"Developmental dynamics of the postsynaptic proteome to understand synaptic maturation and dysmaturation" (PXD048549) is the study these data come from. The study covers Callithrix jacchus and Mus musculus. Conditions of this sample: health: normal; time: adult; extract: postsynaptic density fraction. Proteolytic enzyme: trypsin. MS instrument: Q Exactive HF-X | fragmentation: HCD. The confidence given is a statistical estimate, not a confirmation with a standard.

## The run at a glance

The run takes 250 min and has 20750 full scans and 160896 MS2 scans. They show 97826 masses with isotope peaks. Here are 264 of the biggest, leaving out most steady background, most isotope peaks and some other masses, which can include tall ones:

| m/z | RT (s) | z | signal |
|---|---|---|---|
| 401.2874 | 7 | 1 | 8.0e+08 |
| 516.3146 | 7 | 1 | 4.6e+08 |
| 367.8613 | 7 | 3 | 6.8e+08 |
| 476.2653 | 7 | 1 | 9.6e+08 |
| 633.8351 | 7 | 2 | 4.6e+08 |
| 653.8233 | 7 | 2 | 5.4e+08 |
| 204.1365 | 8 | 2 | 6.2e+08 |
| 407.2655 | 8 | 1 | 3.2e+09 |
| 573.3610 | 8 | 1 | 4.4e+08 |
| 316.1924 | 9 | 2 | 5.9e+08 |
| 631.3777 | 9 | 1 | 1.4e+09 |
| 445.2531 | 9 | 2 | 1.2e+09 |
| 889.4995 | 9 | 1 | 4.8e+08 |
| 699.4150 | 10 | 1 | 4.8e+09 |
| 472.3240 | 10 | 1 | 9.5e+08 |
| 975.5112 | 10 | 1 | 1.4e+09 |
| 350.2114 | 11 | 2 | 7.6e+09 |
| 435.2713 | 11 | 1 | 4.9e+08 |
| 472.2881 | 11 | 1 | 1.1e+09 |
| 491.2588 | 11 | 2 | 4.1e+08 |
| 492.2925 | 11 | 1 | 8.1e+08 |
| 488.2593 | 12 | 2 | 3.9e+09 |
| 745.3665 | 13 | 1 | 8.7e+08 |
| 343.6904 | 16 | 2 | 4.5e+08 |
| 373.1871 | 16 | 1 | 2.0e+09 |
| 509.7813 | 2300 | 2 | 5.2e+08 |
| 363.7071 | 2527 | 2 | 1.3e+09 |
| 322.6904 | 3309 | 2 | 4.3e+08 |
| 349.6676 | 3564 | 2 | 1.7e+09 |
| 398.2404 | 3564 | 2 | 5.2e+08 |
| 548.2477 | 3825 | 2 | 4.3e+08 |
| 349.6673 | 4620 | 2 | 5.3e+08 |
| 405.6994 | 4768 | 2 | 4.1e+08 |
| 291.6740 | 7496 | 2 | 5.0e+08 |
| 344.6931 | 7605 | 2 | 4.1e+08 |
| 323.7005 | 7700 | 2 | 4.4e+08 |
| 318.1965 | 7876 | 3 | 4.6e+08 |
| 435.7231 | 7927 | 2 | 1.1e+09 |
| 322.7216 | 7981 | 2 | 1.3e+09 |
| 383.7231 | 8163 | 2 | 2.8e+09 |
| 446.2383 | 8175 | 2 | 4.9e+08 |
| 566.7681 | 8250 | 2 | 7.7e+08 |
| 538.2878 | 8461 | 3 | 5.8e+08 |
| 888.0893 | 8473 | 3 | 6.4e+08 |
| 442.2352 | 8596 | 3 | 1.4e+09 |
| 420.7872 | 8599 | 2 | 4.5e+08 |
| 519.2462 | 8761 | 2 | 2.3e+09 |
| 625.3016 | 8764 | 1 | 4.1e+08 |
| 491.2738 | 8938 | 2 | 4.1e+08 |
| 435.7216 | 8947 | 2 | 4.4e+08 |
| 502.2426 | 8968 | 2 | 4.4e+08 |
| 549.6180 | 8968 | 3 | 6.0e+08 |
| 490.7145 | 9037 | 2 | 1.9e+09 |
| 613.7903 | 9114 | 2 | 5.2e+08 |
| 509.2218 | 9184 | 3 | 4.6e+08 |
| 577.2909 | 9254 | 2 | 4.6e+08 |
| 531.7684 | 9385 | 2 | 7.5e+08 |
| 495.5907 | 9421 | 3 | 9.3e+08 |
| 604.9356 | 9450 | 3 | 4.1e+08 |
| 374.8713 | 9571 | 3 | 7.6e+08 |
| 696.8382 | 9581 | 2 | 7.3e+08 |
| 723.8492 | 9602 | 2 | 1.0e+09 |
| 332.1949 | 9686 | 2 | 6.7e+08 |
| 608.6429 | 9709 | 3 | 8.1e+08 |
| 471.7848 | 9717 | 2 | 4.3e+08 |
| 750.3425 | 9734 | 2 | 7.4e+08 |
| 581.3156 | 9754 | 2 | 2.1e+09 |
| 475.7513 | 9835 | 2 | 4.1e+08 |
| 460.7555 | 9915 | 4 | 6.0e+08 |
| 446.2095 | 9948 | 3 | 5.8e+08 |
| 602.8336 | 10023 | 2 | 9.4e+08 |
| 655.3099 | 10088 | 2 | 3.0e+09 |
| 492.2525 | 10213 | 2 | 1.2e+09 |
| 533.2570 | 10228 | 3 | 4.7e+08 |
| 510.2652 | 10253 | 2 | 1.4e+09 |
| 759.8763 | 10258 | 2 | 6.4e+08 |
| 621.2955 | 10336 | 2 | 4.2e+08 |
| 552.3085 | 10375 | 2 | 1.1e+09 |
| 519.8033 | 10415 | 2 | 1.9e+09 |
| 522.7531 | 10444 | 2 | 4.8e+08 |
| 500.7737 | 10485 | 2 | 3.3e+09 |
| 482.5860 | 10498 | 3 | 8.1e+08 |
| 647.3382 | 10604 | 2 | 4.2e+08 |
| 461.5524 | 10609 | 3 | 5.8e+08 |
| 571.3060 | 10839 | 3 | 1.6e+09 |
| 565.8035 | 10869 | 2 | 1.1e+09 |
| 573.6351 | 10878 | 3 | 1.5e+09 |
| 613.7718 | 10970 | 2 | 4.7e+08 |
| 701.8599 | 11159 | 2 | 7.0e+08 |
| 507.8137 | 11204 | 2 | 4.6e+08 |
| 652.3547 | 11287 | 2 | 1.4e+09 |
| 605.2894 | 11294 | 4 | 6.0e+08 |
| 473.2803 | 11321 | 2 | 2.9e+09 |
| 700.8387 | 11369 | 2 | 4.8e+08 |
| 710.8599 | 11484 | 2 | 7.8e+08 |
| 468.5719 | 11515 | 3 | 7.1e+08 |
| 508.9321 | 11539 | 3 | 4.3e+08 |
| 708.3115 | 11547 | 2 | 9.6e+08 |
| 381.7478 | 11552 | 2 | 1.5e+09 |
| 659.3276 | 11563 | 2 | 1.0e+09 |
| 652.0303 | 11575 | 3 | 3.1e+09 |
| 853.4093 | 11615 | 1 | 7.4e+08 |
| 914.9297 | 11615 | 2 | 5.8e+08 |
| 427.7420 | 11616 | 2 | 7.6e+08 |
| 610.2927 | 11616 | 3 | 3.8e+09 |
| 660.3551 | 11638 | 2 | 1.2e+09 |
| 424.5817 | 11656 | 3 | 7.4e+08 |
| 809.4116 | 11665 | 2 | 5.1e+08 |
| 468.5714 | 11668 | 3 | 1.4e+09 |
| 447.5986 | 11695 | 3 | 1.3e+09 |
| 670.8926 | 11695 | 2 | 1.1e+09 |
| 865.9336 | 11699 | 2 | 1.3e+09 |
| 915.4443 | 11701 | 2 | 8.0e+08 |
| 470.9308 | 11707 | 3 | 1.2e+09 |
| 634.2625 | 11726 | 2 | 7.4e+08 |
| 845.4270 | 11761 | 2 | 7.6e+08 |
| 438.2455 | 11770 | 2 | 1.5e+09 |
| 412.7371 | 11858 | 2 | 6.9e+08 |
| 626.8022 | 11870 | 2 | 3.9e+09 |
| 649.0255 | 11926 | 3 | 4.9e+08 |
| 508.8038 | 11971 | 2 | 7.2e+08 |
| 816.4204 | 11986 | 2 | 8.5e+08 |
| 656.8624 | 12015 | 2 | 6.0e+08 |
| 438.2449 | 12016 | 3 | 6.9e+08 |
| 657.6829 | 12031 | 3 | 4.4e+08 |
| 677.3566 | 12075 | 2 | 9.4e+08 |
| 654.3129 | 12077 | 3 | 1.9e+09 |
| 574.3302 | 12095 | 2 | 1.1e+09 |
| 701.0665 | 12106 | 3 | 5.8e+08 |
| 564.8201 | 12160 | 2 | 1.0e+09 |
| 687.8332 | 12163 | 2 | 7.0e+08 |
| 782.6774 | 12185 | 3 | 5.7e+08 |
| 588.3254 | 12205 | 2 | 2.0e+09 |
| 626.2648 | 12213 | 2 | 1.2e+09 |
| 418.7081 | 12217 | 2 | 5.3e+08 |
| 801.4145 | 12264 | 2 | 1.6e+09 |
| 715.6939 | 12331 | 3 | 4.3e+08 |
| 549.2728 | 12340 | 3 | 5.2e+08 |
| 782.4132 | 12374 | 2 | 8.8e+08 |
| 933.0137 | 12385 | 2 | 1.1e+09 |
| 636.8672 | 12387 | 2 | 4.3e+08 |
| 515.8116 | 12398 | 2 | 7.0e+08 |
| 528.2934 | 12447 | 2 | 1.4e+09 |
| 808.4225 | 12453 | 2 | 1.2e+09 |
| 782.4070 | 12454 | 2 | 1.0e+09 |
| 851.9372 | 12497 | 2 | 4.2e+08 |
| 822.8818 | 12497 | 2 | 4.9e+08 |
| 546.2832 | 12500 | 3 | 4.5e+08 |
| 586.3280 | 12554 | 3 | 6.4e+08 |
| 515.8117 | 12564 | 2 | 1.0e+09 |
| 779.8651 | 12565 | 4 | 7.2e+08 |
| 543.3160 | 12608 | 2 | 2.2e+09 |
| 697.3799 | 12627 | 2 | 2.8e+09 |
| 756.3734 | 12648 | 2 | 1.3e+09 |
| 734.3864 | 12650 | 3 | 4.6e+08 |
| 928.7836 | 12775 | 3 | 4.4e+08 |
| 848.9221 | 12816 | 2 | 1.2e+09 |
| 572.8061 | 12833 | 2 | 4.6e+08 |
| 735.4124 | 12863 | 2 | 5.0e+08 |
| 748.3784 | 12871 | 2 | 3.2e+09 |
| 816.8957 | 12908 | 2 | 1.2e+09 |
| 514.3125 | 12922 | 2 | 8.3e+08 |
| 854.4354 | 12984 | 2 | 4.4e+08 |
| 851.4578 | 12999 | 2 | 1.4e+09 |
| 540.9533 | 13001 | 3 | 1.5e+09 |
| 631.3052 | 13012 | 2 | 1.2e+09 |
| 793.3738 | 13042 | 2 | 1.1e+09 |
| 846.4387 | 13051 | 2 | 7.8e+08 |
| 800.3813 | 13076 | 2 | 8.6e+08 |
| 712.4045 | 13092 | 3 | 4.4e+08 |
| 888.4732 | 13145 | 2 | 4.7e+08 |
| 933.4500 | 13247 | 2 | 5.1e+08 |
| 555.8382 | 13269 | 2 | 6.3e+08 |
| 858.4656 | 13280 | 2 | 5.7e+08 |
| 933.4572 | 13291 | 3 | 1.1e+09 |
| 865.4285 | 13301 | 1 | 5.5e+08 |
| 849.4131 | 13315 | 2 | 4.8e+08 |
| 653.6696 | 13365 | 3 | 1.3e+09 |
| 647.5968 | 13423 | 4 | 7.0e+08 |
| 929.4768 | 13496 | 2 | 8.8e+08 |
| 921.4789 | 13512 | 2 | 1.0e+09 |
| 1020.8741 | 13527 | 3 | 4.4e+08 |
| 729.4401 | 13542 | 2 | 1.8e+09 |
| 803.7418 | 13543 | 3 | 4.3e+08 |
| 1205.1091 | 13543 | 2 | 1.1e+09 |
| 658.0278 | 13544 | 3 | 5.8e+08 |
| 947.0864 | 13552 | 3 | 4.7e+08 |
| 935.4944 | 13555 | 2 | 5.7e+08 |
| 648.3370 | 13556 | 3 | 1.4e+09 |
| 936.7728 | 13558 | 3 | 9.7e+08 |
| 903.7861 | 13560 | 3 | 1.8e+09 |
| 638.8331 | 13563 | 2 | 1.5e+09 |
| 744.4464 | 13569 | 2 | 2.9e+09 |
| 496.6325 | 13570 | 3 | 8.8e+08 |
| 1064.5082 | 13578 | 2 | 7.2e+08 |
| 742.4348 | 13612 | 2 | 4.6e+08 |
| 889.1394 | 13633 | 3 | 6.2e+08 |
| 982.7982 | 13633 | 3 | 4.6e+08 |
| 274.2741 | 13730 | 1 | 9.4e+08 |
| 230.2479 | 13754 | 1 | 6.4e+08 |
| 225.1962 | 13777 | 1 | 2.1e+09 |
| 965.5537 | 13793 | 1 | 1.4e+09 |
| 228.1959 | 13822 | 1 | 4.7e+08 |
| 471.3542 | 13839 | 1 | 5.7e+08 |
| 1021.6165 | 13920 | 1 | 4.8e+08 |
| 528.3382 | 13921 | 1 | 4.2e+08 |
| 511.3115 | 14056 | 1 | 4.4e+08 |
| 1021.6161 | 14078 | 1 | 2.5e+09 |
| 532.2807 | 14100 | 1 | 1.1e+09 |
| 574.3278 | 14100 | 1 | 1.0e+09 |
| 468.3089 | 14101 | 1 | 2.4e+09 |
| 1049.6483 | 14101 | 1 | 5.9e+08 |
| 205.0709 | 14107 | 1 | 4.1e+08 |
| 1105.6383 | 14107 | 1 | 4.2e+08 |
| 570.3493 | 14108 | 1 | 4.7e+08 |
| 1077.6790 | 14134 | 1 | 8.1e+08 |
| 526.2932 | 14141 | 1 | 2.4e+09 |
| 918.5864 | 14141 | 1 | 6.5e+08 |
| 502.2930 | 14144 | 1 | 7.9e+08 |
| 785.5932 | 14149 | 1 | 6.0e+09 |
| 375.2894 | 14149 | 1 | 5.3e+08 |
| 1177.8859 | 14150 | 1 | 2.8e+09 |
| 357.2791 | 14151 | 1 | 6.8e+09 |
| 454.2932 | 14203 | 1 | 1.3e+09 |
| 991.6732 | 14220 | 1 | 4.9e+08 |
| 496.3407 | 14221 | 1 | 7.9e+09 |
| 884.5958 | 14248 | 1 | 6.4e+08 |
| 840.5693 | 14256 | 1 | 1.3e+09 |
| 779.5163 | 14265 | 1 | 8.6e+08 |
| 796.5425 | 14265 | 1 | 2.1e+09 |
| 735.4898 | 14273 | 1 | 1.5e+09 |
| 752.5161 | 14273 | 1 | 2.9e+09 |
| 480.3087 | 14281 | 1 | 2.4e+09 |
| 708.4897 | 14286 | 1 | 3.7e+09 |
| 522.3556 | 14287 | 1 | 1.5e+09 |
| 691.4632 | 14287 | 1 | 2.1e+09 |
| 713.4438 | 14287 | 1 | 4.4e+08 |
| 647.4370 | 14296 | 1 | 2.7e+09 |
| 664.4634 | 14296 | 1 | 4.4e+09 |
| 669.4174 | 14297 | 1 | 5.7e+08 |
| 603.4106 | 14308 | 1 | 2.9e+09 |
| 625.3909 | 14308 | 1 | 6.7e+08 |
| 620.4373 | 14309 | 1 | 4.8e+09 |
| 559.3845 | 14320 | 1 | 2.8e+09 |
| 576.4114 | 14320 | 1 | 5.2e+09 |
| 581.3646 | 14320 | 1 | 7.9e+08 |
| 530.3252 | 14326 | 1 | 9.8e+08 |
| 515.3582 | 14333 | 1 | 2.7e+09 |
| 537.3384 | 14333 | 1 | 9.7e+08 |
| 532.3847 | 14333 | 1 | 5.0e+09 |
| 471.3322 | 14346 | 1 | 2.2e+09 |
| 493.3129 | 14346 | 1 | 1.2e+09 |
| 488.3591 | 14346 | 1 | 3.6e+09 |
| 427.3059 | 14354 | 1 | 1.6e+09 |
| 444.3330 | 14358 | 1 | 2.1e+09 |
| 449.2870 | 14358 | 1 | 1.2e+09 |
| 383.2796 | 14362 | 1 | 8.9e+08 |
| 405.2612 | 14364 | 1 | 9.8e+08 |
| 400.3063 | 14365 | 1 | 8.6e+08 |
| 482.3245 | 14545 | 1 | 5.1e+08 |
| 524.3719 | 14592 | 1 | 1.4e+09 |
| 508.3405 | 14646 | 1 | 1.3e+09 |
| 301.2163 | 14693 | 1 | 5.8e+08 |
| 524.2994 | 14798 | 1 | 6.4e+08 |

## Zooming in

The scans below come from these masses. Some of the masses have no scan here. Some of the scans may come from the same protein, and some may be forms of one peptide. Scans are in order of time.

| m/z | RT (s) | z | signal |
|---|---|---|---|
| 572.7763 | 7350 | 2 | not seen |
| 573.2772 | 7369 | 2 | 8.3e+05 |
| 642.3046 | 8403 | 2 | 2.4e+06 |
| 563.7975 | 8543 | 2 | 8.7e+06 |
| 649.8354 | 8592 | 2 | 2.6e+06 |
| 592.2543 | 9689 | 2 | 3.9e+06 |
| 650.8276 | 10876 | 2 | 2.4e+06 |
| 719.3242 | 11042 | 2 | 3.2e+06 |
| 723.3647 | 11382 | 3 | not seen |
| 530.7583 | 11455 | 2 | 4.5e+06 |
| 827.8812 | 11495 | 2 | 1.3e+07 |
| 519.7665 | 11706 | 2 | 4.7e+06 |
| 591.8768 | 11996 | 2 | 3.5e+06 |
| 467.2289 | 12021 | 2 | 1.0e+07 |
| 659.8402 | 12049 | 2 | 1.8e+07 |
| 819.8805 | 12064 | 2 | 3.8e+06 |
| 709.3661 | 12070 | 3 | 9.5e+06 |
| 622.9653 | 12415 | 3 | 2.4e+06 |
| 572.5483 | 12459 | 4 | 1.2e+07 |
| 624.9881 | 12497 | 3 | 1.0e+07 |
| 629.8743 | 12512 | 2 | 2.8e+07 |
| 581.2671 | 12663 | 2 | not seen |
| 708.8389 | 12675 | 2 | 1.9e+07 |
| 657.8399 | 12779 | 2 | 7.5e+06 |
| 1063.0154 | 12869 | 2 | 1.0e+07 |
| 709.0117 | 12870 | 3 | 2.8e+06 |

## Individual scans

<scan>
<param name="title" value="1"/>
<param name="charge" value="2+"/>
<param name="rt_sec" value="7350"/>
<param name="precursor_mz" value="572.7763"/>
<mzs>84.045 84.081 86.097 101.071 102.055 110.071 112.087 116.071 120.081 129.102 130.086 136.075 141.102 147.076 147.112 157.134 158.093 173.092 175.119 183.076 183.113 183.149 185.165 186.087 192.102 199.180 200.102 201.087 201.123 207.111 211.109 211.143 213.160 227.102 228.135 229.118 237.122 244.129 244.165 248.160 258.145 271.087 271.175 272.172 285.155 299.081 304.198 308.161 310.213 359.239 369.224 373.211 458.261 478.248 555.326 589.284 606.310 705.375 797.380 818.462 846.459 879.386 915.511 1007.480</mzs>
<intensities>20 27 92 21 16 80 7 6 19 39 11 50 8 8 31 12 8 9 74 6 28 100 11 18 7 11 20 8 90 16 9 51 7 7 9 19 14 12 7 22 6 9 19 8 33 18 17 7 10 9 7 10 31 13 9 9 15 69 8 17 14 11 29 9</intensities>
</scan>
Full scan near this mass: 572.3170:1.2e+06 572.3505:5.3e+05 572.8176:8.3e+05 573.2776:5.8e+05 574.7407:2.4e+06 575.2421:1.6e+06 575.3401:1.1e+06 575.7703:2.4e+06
Fragment assignments:
y1 +R 175.119
y3 +AL 359.239
y7^2 373.211
y8 +T 846.459
y9 +C[Carboxymethyl] 1007.480
b2 +HC[Carboxymethyl] 299.081
y1-17 158.093
y2-17 271.175
a2 271.087
immonium L/I 86.097
immonium H 110.071
immonium R-17 112.087
Leading candidate: HC[Carboxymethyl]TTLGDALR
Confidence in the match: 98%
Source protein: Phospholipid-transporting ATPase (ATP8A1, A0A2R8MH05)

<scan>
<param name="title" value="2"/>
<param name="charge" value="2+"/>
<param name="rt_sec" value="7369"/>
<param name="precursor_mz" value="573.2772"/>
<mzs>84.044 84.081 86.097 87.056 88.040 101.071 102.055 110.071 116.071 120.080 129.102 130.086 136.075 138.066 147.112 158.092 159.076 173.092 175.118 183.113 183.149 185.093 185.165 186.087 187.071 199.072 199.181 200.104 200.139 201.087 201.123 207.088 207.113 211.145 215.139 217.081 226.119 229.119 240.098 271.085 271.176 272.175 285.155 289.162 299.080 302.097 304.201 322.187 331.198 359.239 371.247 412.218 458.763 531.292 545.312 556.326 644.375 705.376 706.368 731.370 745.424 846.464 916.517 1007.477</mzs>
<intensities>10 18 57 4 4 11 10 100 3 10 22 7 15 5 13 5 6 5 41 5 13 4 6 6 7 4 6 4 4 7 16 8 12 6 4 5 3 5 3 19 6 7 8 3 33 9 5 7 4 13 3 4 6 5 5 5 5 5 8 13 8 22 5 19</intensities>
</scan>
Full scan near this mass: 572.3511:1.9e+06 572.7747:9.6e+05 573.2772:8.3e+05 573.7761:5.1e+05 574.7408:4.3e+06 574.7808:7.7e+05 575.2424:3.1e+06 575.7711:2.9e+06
Fragment assignments:
y1 +R 175.118
y3 +AL 359.239
y5 +GD 531.292
y6 +L 644.375
y7 +T 745.424
y8 +T 846.464
y9 +C[Carboxymethyl] 1007.477
b2 +HC[Carboxymethyl] 299.080
y1-17 158.092
y2-17 271.176
a2 271.085
int. DA-28 159.076
int. DA 187.071
int. TL 215.139
immonium L/I 86.097
immonium D 88.040
immonium H 110.071
Leading candidate: HC[Carboxymethyl]TTLGDALR as its M+1 isotope
Confidence in the match: 99%
Source protein: Phospholipid-transporting ATPase (ATP8A1, A0A2R8MH05)

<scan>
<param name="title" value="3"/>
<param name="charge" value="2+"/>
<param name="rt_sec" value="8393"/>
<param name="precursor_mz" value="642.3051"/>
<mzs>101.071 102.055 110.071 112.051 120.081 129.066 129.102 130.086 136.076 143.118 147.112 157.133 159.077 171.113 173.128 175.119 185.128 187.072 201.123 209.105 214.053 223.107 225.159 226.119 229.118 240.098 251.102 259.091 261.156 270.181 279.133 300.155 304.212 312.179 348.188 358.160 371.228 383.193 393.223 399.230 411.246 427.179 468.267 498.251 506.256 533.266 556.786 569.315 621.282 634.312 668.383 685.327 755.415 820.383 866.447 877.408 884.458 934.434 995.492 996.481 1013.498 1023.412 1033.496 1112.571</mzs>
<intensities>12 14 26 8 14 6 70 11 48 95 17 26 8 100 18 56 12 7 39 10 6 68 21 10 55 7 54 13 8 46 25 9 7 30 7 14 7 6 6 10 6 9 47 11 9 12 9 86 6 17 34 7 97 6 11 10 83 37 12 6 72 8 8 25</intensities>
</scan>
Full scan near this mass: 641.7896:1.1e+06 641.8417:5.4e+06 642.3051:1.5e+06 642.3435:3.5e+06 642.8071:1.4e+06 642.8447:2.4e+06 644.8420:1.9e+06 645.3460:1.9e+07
Fragment assignments:
y1 +K 147.112
y4 +GGS 348.188
y6 +GQ 533.266
y7 +T 634.312
y8 +W 820.383
y9 +G 877.408
y10 +G 934.434
y11 +V 1033.496
b2 +SY 251.102
y1-18 129.102
y1-17 130.086
a2 223.107
immonium Q 101.071
immonium Y 136.076
Leading candidate: SYVGGWTGQGGSK
Confidence in the match: 99%
Source protein: ATP-dependent 6-phosphofructokinase (PFKM, A0A8I3W4E1)

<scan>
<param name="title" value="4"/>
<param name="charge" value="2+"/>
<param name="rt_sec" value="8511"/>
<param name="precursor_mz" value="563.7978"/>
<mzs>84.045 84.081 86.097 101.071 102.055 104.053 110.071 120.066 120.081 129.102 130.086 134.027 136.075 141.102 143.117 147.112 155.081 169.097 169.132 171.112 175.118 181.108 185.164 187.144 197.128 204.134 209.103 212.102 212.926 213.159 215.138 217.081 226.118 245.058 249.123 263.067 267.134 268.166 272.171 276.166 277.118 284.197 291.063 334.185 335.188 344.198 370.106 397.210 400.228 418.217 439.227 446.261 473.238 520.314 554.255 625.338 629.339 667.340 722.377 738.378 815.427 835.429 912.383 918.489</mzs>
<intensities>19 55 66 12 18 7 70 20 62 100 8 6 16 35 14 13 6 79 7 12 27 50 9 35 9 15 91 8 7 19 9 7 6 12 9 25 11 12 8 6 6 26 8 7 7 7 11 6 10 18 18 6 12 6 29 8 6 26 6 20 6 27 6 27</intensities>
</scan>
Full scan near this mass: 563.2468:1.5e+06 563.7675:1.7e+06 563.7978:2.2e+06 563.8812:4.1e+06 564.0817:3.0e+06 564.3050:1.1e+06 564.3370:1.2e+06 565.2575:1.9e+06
Fragment assignments:
y1 +K 147.112
y2 +G 204.134
y4 +LE 446.261
y6 +FE 722.377
y8 +PV 918.489
b2 +HA 209.103
y1-18 129.102
y1-17 130.086
a2 181.108
int. APV 268.166
int. PVF 344.198
int. PVFE 473.238
immonium E-18 84.045
immonium K-17 84.081
immonium L/I 86.097
immonium E 102.055
immonium H 110.071
immonium F 120.081
Leading candidate: HAPVFELEGK
Confidence in the match: 99%
Source protein: Adenylyl cyclase-associated protein (CAP2, F6ULQ9)
Another precursor seems to contribute: EC[Carboxymethyl]PAIDYTR, charge 2, m/z 563.25; its peaks: y1 175.118, y2 276.166, b2 291.063, y3 439.227, y4 554.255, y5 667.340, y6 738.378, y7 835.429

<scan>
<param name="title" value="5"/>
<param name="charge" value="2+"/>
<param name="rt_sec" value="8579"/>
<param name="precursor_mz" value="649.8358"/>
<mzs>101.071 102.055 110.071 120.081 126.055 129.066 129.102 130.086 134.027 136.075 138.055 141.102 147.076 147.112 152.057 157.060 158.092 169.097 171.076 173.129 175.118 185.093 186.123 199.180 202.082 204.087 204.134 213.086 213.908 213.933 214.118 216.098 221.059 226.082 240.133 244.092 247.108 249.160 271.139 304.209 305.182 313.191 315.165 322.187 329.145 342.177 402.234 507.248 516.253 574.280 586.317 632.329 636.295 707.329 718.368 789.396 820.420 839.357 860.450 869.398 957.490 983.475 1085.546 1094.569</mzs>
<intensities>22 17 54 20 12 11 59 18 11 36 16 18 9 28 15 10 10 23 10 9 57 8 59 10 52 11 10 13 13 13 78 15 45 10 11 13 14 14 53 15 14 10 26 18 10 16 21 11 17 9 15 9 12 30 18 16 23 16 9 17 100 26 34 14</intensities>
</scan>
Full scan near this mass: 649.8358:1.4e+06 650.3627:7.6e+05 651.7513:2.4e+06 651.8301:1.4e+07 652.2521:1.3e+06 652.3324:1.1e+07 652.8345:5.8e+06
Fragment assignments:
y1 +R 175.118
y7 718.368
y8 +A 789.396
y9 +A 860.450
y10 +P 957.490
y12 +GA 1085.546
b2 +NV 214.118
b3 +G 271.139
b4 +A 342.177
y1-17 158.092
a2 186.123
int. APA 240.133
Leading candidate: NVGAPAAGMNAAVR
Confidence in the match: 99%
Source protein: ATP-dependent 6-phosphofructokinase (PFKM, A0A8I3W4E1) (or a close relative)

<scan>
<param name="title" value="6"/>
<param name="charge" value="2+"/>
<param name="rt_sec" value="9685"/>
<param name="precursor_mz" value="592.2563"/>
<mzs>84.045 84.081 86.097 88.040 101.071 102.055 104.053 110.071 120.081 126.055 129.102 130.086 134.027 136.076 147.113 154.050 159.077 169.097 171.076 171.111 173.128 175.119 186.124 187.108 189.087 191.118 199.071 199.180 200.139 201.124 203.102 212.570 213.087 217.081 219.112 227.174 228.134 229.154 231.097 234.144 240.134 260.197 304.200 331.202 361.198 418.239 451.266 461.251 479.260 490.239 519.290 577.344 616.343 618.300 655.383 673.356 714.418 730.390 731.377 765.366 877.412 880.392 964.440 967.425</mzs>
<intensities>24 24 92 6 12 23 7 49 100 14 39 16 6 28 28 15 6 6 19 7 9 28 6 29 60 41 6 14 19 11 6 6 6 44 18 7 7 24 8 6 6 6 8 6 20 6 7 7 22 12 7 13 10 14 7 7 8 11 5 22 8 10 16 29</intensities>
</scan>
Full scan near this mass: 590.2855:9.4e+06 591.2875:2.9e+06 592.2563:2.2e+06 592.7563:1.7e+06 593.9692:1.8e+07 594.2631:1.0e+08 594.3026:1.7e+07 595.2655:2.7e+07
Fragment assignments:
y1 +R 175.119
y2 +W 361.198
y3 +E 490.239
y4 +Q 618.300
y5 +F 765.366
y6 +D 880.392
y7 +S 967.425
b2 +SE 217.081
b2-18 199.071
a2 189.087
immonium E-18 84.045
immonium D 88.040
immonium Q 101.071
immonium E 102.055
immonium F 120.081
Leading candidate: SESDFQEWR
Confidence in the match: 99%
Source protein: Phospholipid-transporting ATPase (ATP8A1, A0A2R8MH05)

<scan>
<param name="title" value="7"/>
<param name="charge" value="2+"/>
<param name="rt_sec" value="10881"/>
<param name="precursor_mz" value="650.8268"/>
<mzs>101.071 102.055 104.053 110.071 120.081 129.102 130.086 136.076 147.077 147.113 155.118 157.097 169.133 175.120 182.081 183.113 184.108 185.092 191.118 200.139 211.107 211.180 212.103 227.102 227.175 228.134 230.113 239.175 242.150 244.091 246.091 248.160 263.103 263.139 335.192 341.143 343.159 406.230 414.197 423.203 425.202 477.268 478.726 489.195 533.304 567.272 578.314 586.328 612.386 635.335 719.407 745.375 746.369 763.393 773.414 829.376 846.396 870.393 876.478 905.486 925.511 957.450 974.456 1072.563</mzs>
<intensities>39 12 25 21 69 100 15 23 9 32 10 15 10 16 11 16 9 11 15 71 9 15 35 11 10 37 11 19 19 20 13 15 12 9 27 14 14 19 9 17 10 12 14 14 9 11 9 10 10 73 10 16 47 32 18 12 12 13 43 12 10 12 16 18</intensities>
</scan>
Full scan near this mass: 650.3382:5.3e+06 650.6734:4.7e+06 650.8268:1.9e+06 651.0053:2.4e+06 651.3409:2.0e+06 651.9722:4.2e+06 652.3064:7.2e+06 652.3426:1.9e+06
Fragment assignments:
y1 +K 147.113
y7 925.511
b2 +MN 246.091
y1-18 129.102
y1-17 130.086
immonium E 102.055
immonium M 104.053
immonium F 120.081
Leading candidate: MNEFLENFKK as its M+1 isotope
Confidence in the match: 25%
Source protein: Nipsnap homolog 3A (NIPSNAP3A, F7C559), if the peptide is right

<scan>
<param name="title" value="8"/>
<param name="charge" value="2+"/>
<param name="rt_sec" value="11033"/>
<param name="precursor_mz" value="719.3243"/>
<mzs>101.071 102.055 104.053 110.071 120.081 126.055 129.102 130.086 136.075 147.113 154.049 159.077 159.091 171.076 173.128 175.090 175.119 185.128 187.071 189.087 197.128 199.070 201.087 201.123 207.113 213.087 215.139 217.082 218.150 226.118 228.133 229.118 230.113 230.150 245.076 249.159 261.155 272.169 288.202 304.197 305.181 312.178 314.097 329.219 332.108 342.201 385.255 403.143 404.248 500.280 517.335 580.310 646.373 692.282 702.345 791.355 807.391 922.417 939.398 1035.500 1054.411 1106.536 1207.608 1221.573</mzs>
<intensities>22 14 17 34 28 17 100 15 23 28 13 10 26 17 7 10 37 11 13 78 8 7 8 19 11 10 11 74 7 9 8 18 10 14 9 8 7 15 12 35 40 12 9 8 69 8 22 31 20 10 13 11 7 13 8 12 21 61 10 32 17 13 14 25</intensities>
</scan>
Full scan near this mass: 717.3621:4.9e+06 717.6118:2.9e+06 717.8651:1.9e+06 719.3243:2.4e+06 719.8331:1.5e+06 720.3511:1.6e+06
Fragment assignments:
y1 +K 147.113
y2 +A 218.150
y3 +S 305.181
y4 +V 404.248
y5 +I 517.335
y6 +E 646.373
y7 +C[Carboxymethyl] 807.391
y8 +D 922.417
y9 +L 1035.500
y10 +A 1106.536
y11 +D 1221.573
b2 +SE 217.082
b3 +D 332.108
b4 +A 403.143
y1-18 129.102
y1-17 130.086
y2-17 201.123
b2-18 199.070
b3-18 314.097
a2 189.087
int. SA 159.077
int. AL 185.128
int. DA 187.071
int. LD 229.118
int. ED 245.076
int. EIV 342.201
immonium E 102.055
Leading candidate: SEDALDC[Carboxymethyl]EIVSAK
Confidence in the match: 99%
Source protein: Adenylyl cyclase-associated protein (CAP2, F6ULQ9)

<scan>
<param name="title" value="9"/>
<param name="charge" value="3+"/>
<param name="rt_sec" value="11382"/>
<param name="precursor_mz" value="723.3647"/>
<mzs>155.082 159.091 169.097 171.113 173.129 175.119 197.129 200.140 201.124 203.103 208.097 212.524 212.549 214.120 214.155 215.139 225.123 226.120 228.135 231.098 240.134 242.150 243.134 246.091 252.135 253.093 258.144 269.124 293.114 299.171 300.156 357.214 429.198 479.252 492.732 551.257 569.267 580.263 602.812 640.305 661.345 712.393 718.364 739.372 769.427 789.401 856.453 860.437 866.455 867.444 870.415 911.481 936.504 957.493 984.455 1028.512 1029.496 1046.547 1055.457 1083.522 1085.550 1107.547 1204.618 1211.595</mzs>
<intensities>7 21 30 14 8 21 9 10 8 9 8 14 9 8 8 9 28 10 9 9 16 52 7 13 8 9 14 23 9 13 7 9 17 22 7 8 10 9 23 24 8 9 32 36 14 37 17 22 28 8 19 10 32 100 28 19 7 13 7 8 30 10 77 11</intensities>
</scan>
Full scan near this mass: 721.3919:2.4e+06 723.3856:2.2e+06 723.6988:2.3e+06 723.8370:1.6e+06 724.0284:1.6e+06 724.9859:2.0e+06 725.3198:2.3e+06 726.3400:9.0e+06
Against scan 5, this peptide measures about 869.42 Da heavier. Recurring here: scan 5's y1, y7, y8, y9, y10 and y12. Moved by the same mass: scan 5's b2 to 1083.522 (b11 here), b4 to 1211.595 (b13 here).
Fragment assignments:
y1 +R 175.119
y6 661.345
y7 +G 718.364
y8 +A 789.401
y9 +A 860.437
y10 +P 957.493
y10^2 479.252
y12 +GA 1085.550
b6 569.267
b7 +A 640.305
b8 +V 739.372
b9 +M 870.415
b10 +N 984.455
b10^2 492.732
b11 +V 1083.522
b13 +GA 1211.595
b6-18 551.257
int. GAP 226.120
int. VGA 228.135
int. APA 240.134
int. AAV 242.150
Leading candidate: SGSHTVAVMNVGAPAAGMNAAVR
Confidence in the match: 99%
Source protein: ATP-dependent 6-phosphofructokinase (PFKM, A0A8I3W4E1)

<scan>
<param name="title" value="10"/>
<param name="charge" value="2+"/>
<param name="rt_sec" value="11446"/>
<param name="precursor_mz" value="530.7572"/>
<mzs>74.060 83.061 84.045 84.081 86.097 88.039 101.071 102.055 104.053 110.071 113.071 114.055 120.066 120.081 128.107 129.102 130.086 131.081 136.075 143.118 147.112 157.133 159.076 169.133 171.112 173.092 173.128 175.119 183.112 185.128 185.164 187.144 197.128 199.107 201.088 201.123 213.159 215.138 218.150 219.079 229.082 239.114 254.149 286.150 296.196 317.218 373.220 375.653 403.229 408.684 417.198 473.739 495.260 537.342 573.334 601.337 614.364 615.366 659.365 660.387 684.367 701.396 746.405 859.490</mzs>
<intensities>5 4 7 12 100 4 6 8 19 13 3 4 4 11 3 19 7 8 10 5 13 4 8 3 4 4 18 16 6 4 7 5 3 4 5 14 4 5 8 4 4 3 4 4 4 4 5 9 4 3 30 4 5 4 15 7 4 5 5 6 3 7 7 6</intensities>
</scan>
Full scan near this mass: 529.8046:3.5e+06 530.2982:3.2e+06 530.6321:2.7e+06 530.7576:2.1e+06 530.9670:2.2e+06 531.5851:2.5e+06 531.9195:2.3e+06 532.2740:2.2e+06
Fragment assignments:
y1 +R 175.119
y3 +VE 403.229
y5 +GL 573.334
y6 +Q 701.396
b1 +[Acetyl]-A 114.055
b2 +D 229.082
y2-18 286.150
y6-17 684.367
a2 201.088
immonium E-18 84.045
immonium L/I 86.097
immonium D 88.039
immonium Q 101.071
immonium E 102.055
immonium M 104.053
Leading candidate: [Acetyl]-ADMQGLVER
Confidence in the match: 99%
Source protein: Adenylyl cyclase-associated protein (CAP2, F6ULQ9)

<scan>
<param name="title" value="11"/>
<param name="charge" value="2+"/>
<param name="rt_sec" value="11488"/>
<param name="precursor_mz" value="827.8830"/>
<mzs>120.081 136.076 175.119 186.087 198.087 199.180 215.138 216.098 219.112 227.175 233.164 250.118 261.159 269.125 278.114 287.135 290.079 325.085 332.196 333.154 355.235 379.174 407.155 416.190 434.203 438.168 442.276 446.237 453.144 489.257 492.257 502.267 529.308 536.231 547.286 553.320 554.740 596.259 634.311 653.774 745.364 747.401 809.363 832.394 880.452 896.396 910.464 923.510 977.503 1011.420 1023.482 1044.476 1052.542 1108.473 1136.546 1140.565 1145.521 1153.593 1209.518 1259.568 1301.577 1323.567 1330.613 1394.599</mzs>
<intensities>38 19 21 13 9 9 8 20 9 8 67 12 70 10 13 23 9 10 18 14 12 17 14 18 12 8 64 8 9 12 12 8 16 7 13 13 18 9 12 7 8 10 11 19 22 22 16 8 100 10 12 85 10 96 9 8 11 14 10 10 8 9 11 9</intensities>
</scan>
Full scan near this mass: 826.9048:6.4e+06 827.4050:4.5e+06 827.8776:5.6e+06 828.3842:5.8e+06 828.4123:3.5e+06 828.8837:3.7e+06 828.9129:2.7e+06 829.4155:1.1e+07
Fragment assignments:
y1 +R 175.119
y3 +GM[Oxidation] 379.174
y4 +L 492.257
y7 +GC[Carboxymethyl]V 809.363
y8 +S 896.396
y9 +D 1011.420
y10 +P 1108.473
y10^2 554.740
y11 +T 1209.518
y12 +N 1323.567
y13 +A 1394.599
b2 +IF 261.159
b3 +A 332.196
b4 +N 446.237
b5 +T 547.286
y7-64 745.364
y8-64 832.394
y10-64 1044.476
y11-64 1145.521
y11-18^2 596.259
y12-17^2 653.774
b12-17 1259.568
a2 233.164
int. ANT-18 269.125
int. ANT 287.135
int. FAN 333.154
int. FANT 434.203
immonium F 120.081
Leading candidate: IFANTPDSGC[Carboxymethyl]VLGM[Oxidation]R
Confidence in the match: 99%
Source protein: ATP-dependent 6-phosphofructokinase (PFKM, A0A8I3W4E1)

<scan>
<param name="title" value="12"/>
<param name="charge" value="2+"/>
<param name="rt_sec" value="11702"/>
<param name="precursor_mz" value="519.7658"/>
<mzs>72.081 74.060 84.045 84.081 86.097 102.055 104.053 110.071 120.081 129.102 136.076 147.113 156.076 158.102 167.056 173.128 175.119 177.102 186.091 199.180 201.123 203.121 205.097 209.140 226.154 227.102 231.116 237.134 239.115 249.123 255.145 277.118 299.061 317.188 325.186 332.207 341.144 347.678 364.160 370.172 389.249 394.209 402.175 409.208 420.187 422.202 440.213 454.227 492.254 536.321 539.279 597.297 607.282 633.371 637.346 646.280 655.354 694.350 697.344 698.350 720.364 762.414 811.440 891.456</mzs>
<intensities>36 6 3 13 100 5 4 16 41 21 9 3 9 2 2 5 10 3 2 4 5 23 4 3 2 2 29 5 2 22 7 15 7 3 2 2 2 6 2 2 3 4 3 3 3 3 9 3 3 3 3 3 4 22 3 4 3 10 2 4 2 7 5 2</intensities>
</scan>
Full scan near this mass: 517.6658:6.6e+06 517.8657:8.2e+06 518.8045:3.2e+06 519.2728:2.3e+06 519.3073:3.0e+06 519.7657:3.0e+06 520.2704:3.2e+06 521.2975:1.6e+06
Fragment assignments:
y1 +R 175.119
y3 +TI 389.249
y4 +F 536.321
y5 +P 633.371
y5^2 317.188
y6 +E 762.414
y7 +E 891.456
b2 +FE 277.118
a2 249.123
int. EP 227.102
immonium T 74.060
immonium E-18 84.045
immonium L/I 86.097
immonium E 102.055
immonium F 120.081
Leading candidate: FEEPFTIR
Confidence in the match: 85%
Source protein: ATP-dependent 6-phosphofructokinase (PFKM, A0A8I3W4E1)

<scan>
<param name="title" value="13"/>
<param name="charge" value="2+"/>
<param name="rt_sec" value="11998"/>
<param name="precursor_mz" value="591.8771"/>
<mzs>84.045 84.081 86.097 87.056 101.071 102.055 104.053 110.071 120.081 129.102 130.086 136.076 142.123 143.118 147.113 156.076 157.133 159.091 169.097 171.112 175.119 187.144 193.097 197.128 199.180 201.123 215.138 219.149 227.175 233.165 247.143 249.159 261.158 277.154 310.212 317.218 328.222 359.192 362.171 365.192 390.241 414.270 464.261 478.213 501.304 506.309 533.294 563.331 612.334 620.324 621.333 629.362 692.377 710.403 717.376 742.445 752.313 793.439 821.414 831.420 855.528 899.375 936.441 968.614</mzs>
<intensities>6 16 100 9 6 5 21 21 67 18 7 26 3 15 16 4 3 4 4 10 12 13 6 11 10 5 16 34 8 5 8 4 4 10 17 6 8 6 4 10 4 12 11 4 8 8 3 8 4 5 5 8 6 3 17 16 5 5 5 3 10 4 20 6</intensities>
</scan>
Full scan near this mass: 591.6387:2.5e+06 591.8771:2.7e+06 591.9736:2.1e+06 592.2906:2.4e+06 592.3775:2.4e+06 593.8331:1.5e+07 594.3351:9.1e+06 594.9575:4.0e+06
Fragment assignments:
y1 +K 147.113
y3 +AV 317.218
y4 +P 414.270
y5 +S 501.304
y6 +Q 629.362
y7 +L 742.445
y8 +L 855.528
y9 +L 968.614
b2 +IT 215.138
b3 +L 328.222
y1-18 129.102
y1-17 130.086
y6-17 612.334
b2-18 197.128
b3-18 310.212
a2 187.144
immonium Q-17 84.045
immonium K-17 84.081
immonium L/I 86.097
immonium Q 101.071
Leading candidate: ITLLLQSPAVK
Confidence in the match: 99%
Source protein: HECT-type E3 ubiquitin transferase (HECW1, A0A8I3WRK7)
Another precursor seems to contribute: NLHVVFTMNPSSEGLK, charge 3, m/z 591.64; its peaks: b3 365.192, b4 464.261, y5 533.294, b5 563.331, y6 620.324, y7 717.376, y8 831.420

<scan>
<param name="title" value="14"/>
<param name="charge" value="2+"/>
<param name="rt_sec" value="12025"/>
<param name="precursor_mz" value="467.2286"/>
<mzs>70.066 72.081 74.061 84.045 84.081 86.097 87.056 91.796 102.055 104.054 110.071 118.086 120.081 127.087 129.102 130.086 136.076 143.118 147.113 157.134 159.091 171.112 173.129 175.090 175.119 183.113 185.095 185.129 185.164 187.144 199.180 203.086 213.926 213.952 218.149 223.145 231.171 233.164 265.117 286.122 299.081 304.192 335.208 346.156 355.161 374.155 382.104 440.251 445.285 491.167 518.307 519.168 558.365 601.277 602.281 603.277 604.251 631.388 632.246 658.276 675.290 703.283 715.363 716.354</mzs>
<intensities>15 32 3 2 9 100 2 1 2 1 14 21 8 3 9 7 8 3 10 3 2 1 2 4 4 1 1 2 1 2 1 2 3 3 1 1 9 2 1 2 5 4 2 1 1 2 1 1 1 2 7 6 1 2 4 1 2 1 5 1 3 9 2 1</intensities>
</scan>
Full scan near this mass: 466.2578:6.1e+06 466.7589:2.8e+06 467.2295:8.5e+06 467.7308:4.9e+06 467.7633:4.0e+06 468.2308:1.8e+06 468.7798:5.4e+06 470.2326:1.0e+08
Fragment assignments:
y1 +V 118.086
y2 +L 231.171
b2 +HC[Carboxymethyl] 299.081
b4 +GY 519.168
b5 +L 632.246
b6 +A 703.283
a4 491.167
a5 604.251
a6 675.290
int. LA-28 157.134
int. LA 185.129
int. C[Carboxymethyl]GY 382.104
immonium V 72.081
immonium L/I 86.097
immonium H 110.071
immonium Y 136.076
Leading candidate: HC[Carboxymethyl]GYLALV
Confidence in the match: 95%
Source protein: ATP-dependent 6-phosphofructokinase (PFKM, A0A8I3W4E1) (or a close relative)

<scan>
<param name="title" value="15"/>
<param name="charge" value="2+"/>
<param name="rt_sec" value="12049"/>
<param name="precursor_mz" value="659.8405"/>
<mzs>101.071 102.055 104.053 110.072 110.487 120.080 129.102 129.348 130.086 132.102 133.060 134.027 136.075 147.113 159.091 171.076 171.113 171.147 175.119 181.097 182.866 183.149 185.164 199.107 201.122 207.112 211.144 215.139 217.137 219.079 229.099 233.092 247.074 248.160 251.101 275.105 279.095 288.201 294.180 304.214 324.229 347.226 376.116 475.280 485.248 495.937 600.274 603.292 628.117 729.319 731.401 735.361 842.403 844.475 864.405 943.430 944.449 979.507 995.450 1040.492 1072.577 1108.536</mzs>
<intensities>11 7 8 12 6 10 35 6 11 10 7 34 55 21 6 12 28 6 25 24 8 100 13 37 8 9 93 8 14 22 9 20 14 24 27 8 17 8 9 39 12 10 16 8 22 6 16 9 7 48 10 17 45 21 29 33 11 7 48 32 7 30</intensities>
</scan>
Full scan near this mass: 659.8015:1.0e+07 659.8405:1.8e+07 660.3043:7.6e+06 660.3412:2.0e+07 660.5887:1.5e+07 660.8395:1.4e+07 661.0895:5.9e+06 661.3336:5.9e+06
Fragment assignments:
y1 +K 147.113
y2 +T 248.160
y3 +V 347.226
y4 +Q 475.280
y6 +C[Carboxymethyl]V 735.361
y7 +E 864.405
y8 +M 995.450
y9 +L 1108.536
y10^2 +P 603.292
b2 +LP 211.144
b3 +L 324.229
y1-18 129.102
y1-17 130.086
a2 183.149
immonium Q 101.071
immonium E 102.055
immonium M 104.053
Leading candidate: LPLMEC[Carboxymethyl]VQVTK
Confidence in the match: 99%
Source protein: ATP-dependent 6-phosphofructokinase (PFKM, A0A8I3W4E1) (or a close relative)
Another precursor seems to contribute: YDPTIEDFYR, charge 2, m/z 659.80; its peaks: y1 175.119, b2 279.095, y3 485.248, y4 600.274, y5 729.319, y6 842.403

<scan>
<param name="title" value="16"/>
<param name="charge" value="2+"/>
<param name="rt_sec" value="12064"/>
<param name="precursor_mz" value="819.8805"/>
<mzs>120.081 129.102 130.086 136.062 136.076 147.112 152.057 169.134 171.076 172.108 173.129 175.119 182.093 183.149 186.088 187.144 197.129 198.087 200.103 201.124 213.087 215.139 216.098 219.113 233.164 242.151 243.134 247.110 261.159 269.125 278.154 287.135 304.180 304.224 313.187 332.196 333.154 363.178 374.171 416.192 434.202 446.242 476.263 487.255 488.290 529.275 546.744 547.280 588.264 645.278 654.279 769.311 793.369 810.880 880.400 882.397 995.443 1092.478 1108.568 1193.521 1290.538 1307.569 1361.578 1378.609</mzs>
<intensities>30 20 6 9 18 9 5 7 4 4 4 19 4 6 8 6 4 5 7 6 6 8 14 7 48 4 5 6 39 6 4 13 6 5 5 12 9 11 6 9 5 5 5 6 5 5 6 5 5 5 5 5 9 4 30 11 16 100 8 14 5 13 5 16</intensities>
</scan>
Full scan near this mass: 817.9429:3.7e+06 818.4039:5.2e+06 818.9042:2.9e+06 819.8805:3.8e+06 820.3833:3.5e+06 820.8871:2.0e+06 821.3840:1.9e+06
Against scan 11, this peptide measures about 16.01 Da lighter. Recurring here: that scan's b2, b3, b4, b5 and y1. Shifted by that mass: scan 11's y3 to 363.178, y4 to 476.263, y7 to 793.369, y8 to 880.400, y10 to 1092.478.
Fragment assignments:
y1 +R 175.119
y3 +GM 363.178
y4 +L 476.263
y7 +GC[Carboxymethyl]V 793.369
y8 +S 880.400
y10 +PD 1092.478
y10^2 546.744
y11 +T 1193.521
y12 +N 1307.569
y12^2 654.279
y13 +A 1378.609
b2 +IF 261.159
b3 +A 332.196
b4 +N 446.242
b5 +T 547.280
y11-18^2 588.264
y12-17 1290.538
y12-18^2 645.278
y13-17 1361.578
b5-18 529.275
a2 233.164
parent-18^2 810.880
int. AN 186.088
int. NT-18 198.087
int. PD 213.087
int. NT 216.098
int. FA 219.113
int. ANT-18 269.125
int. ANT 287.135
int. FAN 333.154
int. C[Carboxymethyl]VL 374.171
int. FANT 434.202
immonium F 120.081
Leading candidate: IFANTPDSGC[Carboxymethyl]VLGMR
Confidence in the match: 90%
Source protein: ATP-dependent 6-phosphofructokinase (PFKM, A0A8I3W4E1)

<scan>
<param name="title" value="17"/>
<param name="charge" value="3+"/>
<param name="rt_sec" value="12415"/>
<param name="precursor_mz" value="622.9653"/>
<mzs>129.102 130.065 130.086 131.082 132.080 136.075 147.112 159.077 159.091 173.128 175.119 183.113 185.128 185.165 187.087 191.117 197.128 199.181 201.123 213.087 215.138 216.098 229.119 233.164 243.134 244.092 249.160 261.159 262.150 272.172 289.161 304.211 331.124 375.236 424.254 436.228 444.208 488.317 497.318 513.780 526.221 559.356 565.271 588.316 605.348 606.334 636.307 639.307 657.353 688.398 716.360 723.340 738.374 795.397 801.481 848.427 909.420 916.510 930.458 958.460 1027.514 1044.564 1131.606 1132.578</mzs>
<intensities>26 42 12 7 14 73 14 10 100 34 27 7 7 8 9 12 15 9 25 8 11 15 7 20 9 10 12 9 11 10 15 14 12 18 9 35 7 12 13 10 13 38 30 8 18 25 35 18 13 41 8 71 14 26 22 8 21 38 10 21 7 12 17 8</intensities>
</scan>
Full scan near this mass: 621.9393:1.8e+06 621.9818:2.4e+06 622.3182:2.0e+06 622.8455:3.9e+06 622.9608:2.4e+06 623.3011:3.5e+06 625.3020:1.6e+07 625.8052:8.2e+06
Fragment assignments:
y1 +R 175.119
y3 +GG 289.161
y4 +F 436.228
y5 +E 565.271
y6 +A 636.307
y7 +S 723.340
y8 +W 909.420
b5 526.221
b6 +L 639.307
b7 +V 738.374
b8 +G 795.397
b9 +Y 958.460
int. SA-28 131.082
int. SA 159.077
int. EL-28 215.138
int. EL 243.134
immonium Y 136.075
immonium W 159.091
Leading candidate: TAHSELVGYWSAEFGGR
Confidence in the match: 99%
Source protein: Nipsnap homolog 3A (NIPSNAP3A, F7C559)
Another precursor seems to contribute: LSQDLEALLSR, charge 2, m/z 622.85; its peaks: b2 201.123, y2 262.150, y3 375.236, b4 444.208, y4 488.317, y5 559.356, y6 688.398, y7 801.481, y8 916.510, y9 1044.564

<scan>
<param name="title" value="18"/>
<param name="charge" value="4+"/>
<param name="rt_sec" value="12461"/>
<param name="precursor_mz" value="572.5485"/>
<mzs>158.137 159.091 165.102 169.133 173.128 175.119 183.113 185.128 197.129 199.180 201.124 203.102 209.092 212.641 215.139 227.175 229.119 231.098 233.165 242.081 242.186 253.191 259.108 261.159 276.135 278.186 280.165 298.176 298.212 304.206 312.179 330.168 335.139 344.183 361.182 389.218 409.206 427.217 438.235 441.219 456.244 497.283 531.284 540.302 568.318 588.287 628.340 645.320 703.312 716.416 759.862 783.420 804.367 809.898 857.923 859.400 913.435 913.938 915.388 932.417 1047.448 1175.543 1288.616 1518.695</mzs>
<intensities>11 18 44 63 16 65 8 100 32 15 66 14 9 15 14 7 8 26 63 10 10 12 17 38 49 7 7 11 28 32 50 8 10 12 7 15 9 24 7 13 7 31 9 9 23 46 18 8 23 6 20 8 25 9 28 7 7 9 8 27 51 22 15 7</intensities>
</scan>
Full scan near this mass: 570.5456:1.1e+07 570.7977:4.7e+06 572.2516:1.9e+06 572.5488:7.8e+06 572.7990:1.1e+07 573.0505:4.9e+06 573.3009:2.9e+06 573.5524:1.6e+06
Fragment assignments:
y1 +R 175.119
y2 +H 312.179
y3 +E 441.219
y4 +F 588.287
y5 +D 703.312
y6 +T 804.367
y7 +Q 932.417
y8 +D 1047.448
y9 +K 1175.543
y10 +L 1288.616
y12^2 +TE 759.862
y14^2 +PV 857.923
b2 +AL 185.128
b3 +L 298.212
y7-17 915.388
y15-17^2 913.435
int. PVT-18 280.165
int. PVT 298.176
int. VTE 330.168
int. TEL 344.183
int. LFQ 389.218
int. PVTE 427.217
int. PVTEL 540.302
y15-17^2 iso1 913.938
Leading candidate: ALLFQPVTELKDQTDFEHR
Confidence in the match: 99%
Source protein: ATP-dependent 6-phosphofructokinase (PFKM, A0A8I3W4E1)

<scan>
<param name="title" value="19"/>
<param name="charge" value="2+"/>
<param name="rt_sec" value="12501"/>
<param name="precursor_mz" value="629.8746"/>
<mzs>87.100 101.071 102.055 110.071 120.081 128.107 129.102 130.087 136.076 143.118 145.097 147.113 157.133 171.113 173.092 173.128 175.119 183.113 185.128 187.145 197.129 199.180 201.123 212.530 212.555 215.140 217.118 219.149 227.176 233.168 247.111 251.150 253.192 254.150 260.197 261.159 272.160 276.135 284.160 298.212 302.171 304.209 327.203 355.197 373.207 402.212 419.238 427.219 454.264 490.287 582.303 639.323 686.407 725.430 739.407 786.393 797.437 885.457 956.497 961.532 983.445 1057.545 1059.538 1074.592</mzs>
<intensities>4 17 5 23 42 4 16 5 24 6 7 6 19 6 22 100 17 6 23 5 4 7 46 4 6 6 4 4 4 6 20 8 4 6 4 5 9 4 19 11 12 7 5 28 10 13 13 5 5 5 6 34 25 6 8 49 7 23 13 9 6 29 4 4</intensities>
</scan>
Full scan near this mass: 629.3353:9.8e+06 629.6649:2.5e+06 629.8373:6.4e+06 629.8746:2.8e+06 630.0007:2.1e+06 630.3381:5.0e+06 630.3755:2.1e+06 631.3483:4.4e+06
Relative to scan 18, the neutral mass is about 1028.43 Da lighter. Recurring here: scan 18's b2 and b3. Shifted by that mass: that scan's y9 to 147.113 (y1 here).
Fragment assignments:
y1 +K 147.113
y2 +L 260.197
y4 +TE 490.287
y6 +PV 686.407
y8 +FQ 961.532
b2 +AL 185.128
b3 +L 298.212
y1-18 129.102
y1-17 130.087
y7-17 797.437
a2 157.133
immonium Q 101.071
immonium E 102.055
immonium F 120.081
Leading candidate: ALLFQPVTELK
Confidence in the match: 99%
Source protein: ATP-dependent 6-phosphofructokinase (PFKM, A0A8I3W4E1)
Another precursor seems to contribute: TVTAVFGYPFR, charge 2, m/z 629.34; its peaks: y1 175.119, b2 201.123, b3 302.171, b4 373.207, y3 419.238, y4 582.303, y5 639.323, y6 786.393, y7 885.457, y8 956.497, y9 1057.545

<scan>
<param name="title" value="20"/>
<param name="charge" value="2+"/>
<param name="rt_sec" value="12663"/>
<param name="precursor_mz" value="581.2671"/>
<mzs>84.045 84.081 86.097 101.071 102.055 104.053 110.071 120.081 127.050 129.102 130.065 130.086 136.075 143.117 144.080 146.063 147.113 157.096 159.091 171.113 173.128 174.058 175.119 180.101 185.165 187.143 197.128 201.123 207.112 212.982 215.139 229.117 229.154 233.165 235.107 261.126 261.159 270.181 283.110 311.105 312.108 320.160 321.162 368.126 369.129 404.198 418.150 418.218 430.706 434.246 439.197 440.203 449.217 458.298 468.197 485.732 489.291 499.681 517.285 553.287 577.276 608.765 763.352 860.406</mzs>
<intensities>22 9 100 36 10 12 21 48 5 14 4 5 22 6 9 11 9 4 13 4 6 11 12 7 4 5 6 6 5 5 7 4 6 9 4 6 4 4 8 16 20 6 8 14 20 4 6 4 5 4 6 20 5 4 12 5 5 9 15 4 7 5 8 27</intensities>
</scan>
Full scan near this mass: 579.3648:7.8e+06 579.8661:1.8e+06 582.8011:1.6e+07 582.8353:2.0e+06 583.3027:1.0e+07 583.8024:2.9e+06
Fragment assignments:
y1 +R 175.119
y3 +C[Carboxymethyl]L 449.217
y4 +Q 577.276
y5 +W 763.352
y6 +P 860.406
y6^2 430.706
b1 +[Acetyl]-M 174.058
a1 146.063
immonium Q-17 84.045
immonium L/I 86.097
immonium Q 101.071
immonium M 104.053
immonium W 159.091
Leading candidate: [Acetyl]-MQPWQC[Carboxymethyl]LR
Confidence in the match: 90%
Source protein: SRC kinase signaling inhibitor 1 (Srcin1, Q9QWI6, Mus musculus)

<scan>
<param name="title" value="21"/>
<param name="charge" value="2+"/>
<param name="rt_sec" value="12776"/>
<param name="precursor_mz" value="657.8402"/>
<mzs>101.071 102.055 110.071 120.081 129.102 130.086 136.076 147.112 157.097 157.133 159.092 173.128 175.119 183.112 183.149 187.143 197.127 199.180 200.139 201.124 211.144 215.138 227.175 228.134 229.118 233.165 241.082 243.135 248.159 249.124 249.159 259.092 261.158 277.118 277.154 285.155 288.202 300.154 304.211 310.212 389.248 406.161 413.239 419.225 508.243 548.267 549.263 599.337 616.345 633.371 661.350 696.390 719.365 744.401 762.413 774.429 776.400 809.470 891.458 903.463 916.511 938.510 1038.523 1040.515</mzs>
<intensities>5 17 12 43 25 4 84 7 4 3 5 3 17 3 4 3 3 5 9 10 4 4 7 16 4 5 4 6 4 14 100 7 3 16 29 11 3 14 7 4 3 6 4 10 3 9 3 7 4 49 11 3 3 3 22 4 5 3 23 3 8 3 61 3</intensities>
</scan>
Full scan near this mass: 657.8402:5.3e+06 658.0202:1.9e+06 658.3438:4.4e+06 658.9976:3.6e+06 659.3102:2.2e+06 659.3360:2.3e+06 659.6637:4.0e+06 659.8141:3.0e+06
Compared with scan 12, the neutral mass is about 276.15 Da heavier. The peaks in common include scan 12's y1, y3, y5, y6 and y7.
Fragment assignments:
y1 +R 175.119
y2 +I 288.202
y3 +T 389.248
y5 +PF 633.371
y6 +E 762.413
y7 +E 891.458
y8 +F 1038.523
b2 +YI 277.154
y5-17 616.345
y6-18 744.401
a2 249.159
int. TI-28 187.143
int. TI-18 197.127
int. TI 215.138
int. IF-28 233.165
int. EE-18 241.082
int. FT 249.124
int. EE 259.092
int. IF 261.158
int. FE 277.118
int. FEE 406.161
immonium E 102.055
immonium F 120.081
immonium Y 136.076
Leading candidate: YIFEEPFTIR
Confidence in the match: 99%
Source protein: ATP-dependent 6-phosphofructokinase (PFKM, A0A8I3W4E1)

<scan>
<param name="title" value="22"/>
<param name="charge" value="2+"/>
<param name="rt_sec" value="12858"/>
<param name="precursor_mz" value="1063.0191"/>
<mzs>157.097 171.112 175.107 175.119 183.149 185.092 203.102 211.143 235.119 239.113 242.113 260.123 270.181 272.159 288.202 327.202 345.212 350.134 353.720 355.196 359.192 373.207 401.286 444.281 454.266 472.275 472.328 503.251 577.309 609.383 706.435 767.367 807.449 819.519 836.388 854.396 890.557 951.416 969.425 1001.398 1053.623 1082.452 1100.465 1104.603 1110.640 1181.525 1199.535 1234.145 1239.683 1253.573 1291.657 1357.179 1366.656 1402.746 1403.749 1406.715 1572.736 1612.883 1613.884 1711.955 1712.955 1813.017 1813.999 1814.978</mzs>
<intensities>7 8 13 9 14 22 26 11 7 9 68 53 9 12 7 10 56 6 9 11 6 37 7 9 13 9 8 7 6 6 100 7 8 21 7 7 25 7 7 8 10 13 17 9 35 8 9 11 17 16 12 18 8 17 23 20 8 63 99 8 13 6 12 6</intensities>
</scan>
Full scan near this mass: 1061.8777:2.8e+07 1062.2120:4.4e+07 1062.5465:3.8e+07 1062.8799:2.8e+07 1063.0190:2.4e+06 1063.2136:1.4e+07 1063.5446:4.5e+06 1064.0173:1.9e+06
Fragment assignments:
y1 +R 175.119
y7 767.367
y13 1253.573
y14 +I 1366.656
b2 +GI 171.112
b3 +T 272.159
Leading candidate: GITNLC[Carboxymethyl]VIGGDGSLTGADTFR
Confidence in the match: 85%
Source protein: ATP-dependent 6-phosphofructokinase (PFKM, A0A8I3W4E1)
Another precursor seems to contribute: TTGIVMDSGDGVTHTVPIYEGYALPHAILR, charge 3, m/z 1061.88; its peaks: b2 203.102, b3 260.123, y2 288.202, b4 373.207, y3 401.286, b5 472.275, y5 609.383, y6 706.435, y7 819.519, y8 890.557, y9 1053.623, y10 1110.640, y11 1239.683, y12 1402.746, y14 1612.883, y15 1711.955

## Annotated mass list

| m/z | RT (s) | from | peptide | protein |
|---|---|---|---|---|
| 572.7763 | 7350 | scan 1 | HC[Carboxymethyl]TTLGDALR | ATP8A1 |
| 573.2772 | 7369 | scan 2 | HC[Carboxymethyl]TTLGDALR as its M+1 isotope | ATP8A1 |
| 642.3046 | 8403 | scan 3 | SYVGGWTGQGGSK | PFKM |
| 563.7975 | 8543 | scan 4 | HAPVFELEGK | CAP2 |
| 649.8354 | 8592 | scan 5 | NVGAPAAGMNAAVR | PFKM (or a close relative) |
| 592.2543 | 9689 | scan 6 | SESDFQEWR | ATP8A1 |
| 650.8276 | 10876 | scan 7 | MNEFLENFKK as its M+1 isotope (only a guess) | NIPSNAP3A, if the peptide is right |
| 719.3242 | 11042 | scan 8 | SEDALDC[Carboxymethyl]EIVSAK | CAP2 |
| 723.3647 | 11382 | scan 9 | SGSHTVAVMNVGAPAAGMNAAVR | PFKM |
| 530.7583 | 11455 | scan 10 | [Acetyl]-ADMQGLVER | CAP2 |
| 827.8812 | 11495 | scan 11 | IFANTPDSGC[Carboxymethyl]VLGM[Oxidation]R | PFKM |
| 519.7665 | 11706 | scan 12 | FEEPFTIR | PFKM |
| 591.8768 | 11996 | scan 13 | ITLLLQSPAVK | HECW1 |
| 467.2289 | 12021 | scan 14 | HC[Carboxymethyl]GYLALV | PFKM (or a close relative) |
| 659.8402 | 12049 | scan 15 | LPLMEC[Carboxymethyl]VQVTK | PFKM (or a close relative) |
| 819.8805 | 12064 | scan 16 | IFANTPDSGC[Carboxymethyl]VLGMR | PFKM |
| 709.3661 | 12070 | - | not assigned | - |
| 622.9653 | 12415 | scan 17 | TAHSELVGYWSAEFGGR | NIPSNAP3A |
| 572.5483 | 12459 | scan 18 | ALLFQPVTELKDQTDFEHR | PFKM |
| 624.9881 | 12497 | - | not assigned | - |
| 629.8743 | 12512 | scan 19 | ALLFQPVTELK | PFKM |
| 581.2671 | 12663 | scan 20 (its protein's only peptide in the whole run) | [Acetyl]-MQPWQC[Carboxymethyl]LR | Srcin1 (rests on one peptide) |
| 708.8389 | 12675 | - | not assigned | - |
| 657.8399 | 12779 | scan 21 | YIFEEPFTIR | PFKM |
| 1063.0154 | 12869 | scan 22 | GITNLC[Carboxymethyl]VIGGDGSLTGADTFR | PFKM |
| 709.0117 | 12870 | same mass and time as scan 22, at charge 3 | GITNLC[Carboxymethyl]VIGGDGSLTGADTFR | PFKM |

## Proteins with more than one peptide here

- Scans 1, 2 and 6: 2 peptides of Phospholipid-transporting ATPase (ATP8A1, A0A2R8MH05). These scans cover residues 598-606 and 709-718 of its 1147 residues.
- Scans 3, 5, 9, 11, 12, 14, 15, 16, 18, 19, 21 and 22: 11 peptides of ATP-dependent 6-phosphofructokinase (PFKM, A0A8I3W4E1). These scans cover residues 176-196, 278-285, 413-423, 465-487, 521-533, 661-670, 767-781 and 784-802 of its 847 residues. 3 of the peptides could also come from a close relative.
- Scans 4, 8 and 10: 3 peptides of Adenylyl cyclase-associated protein (CAP2, F6ULQ9). These scans cover residues 2-10, 321-330 and 424-436 of its 477 residues.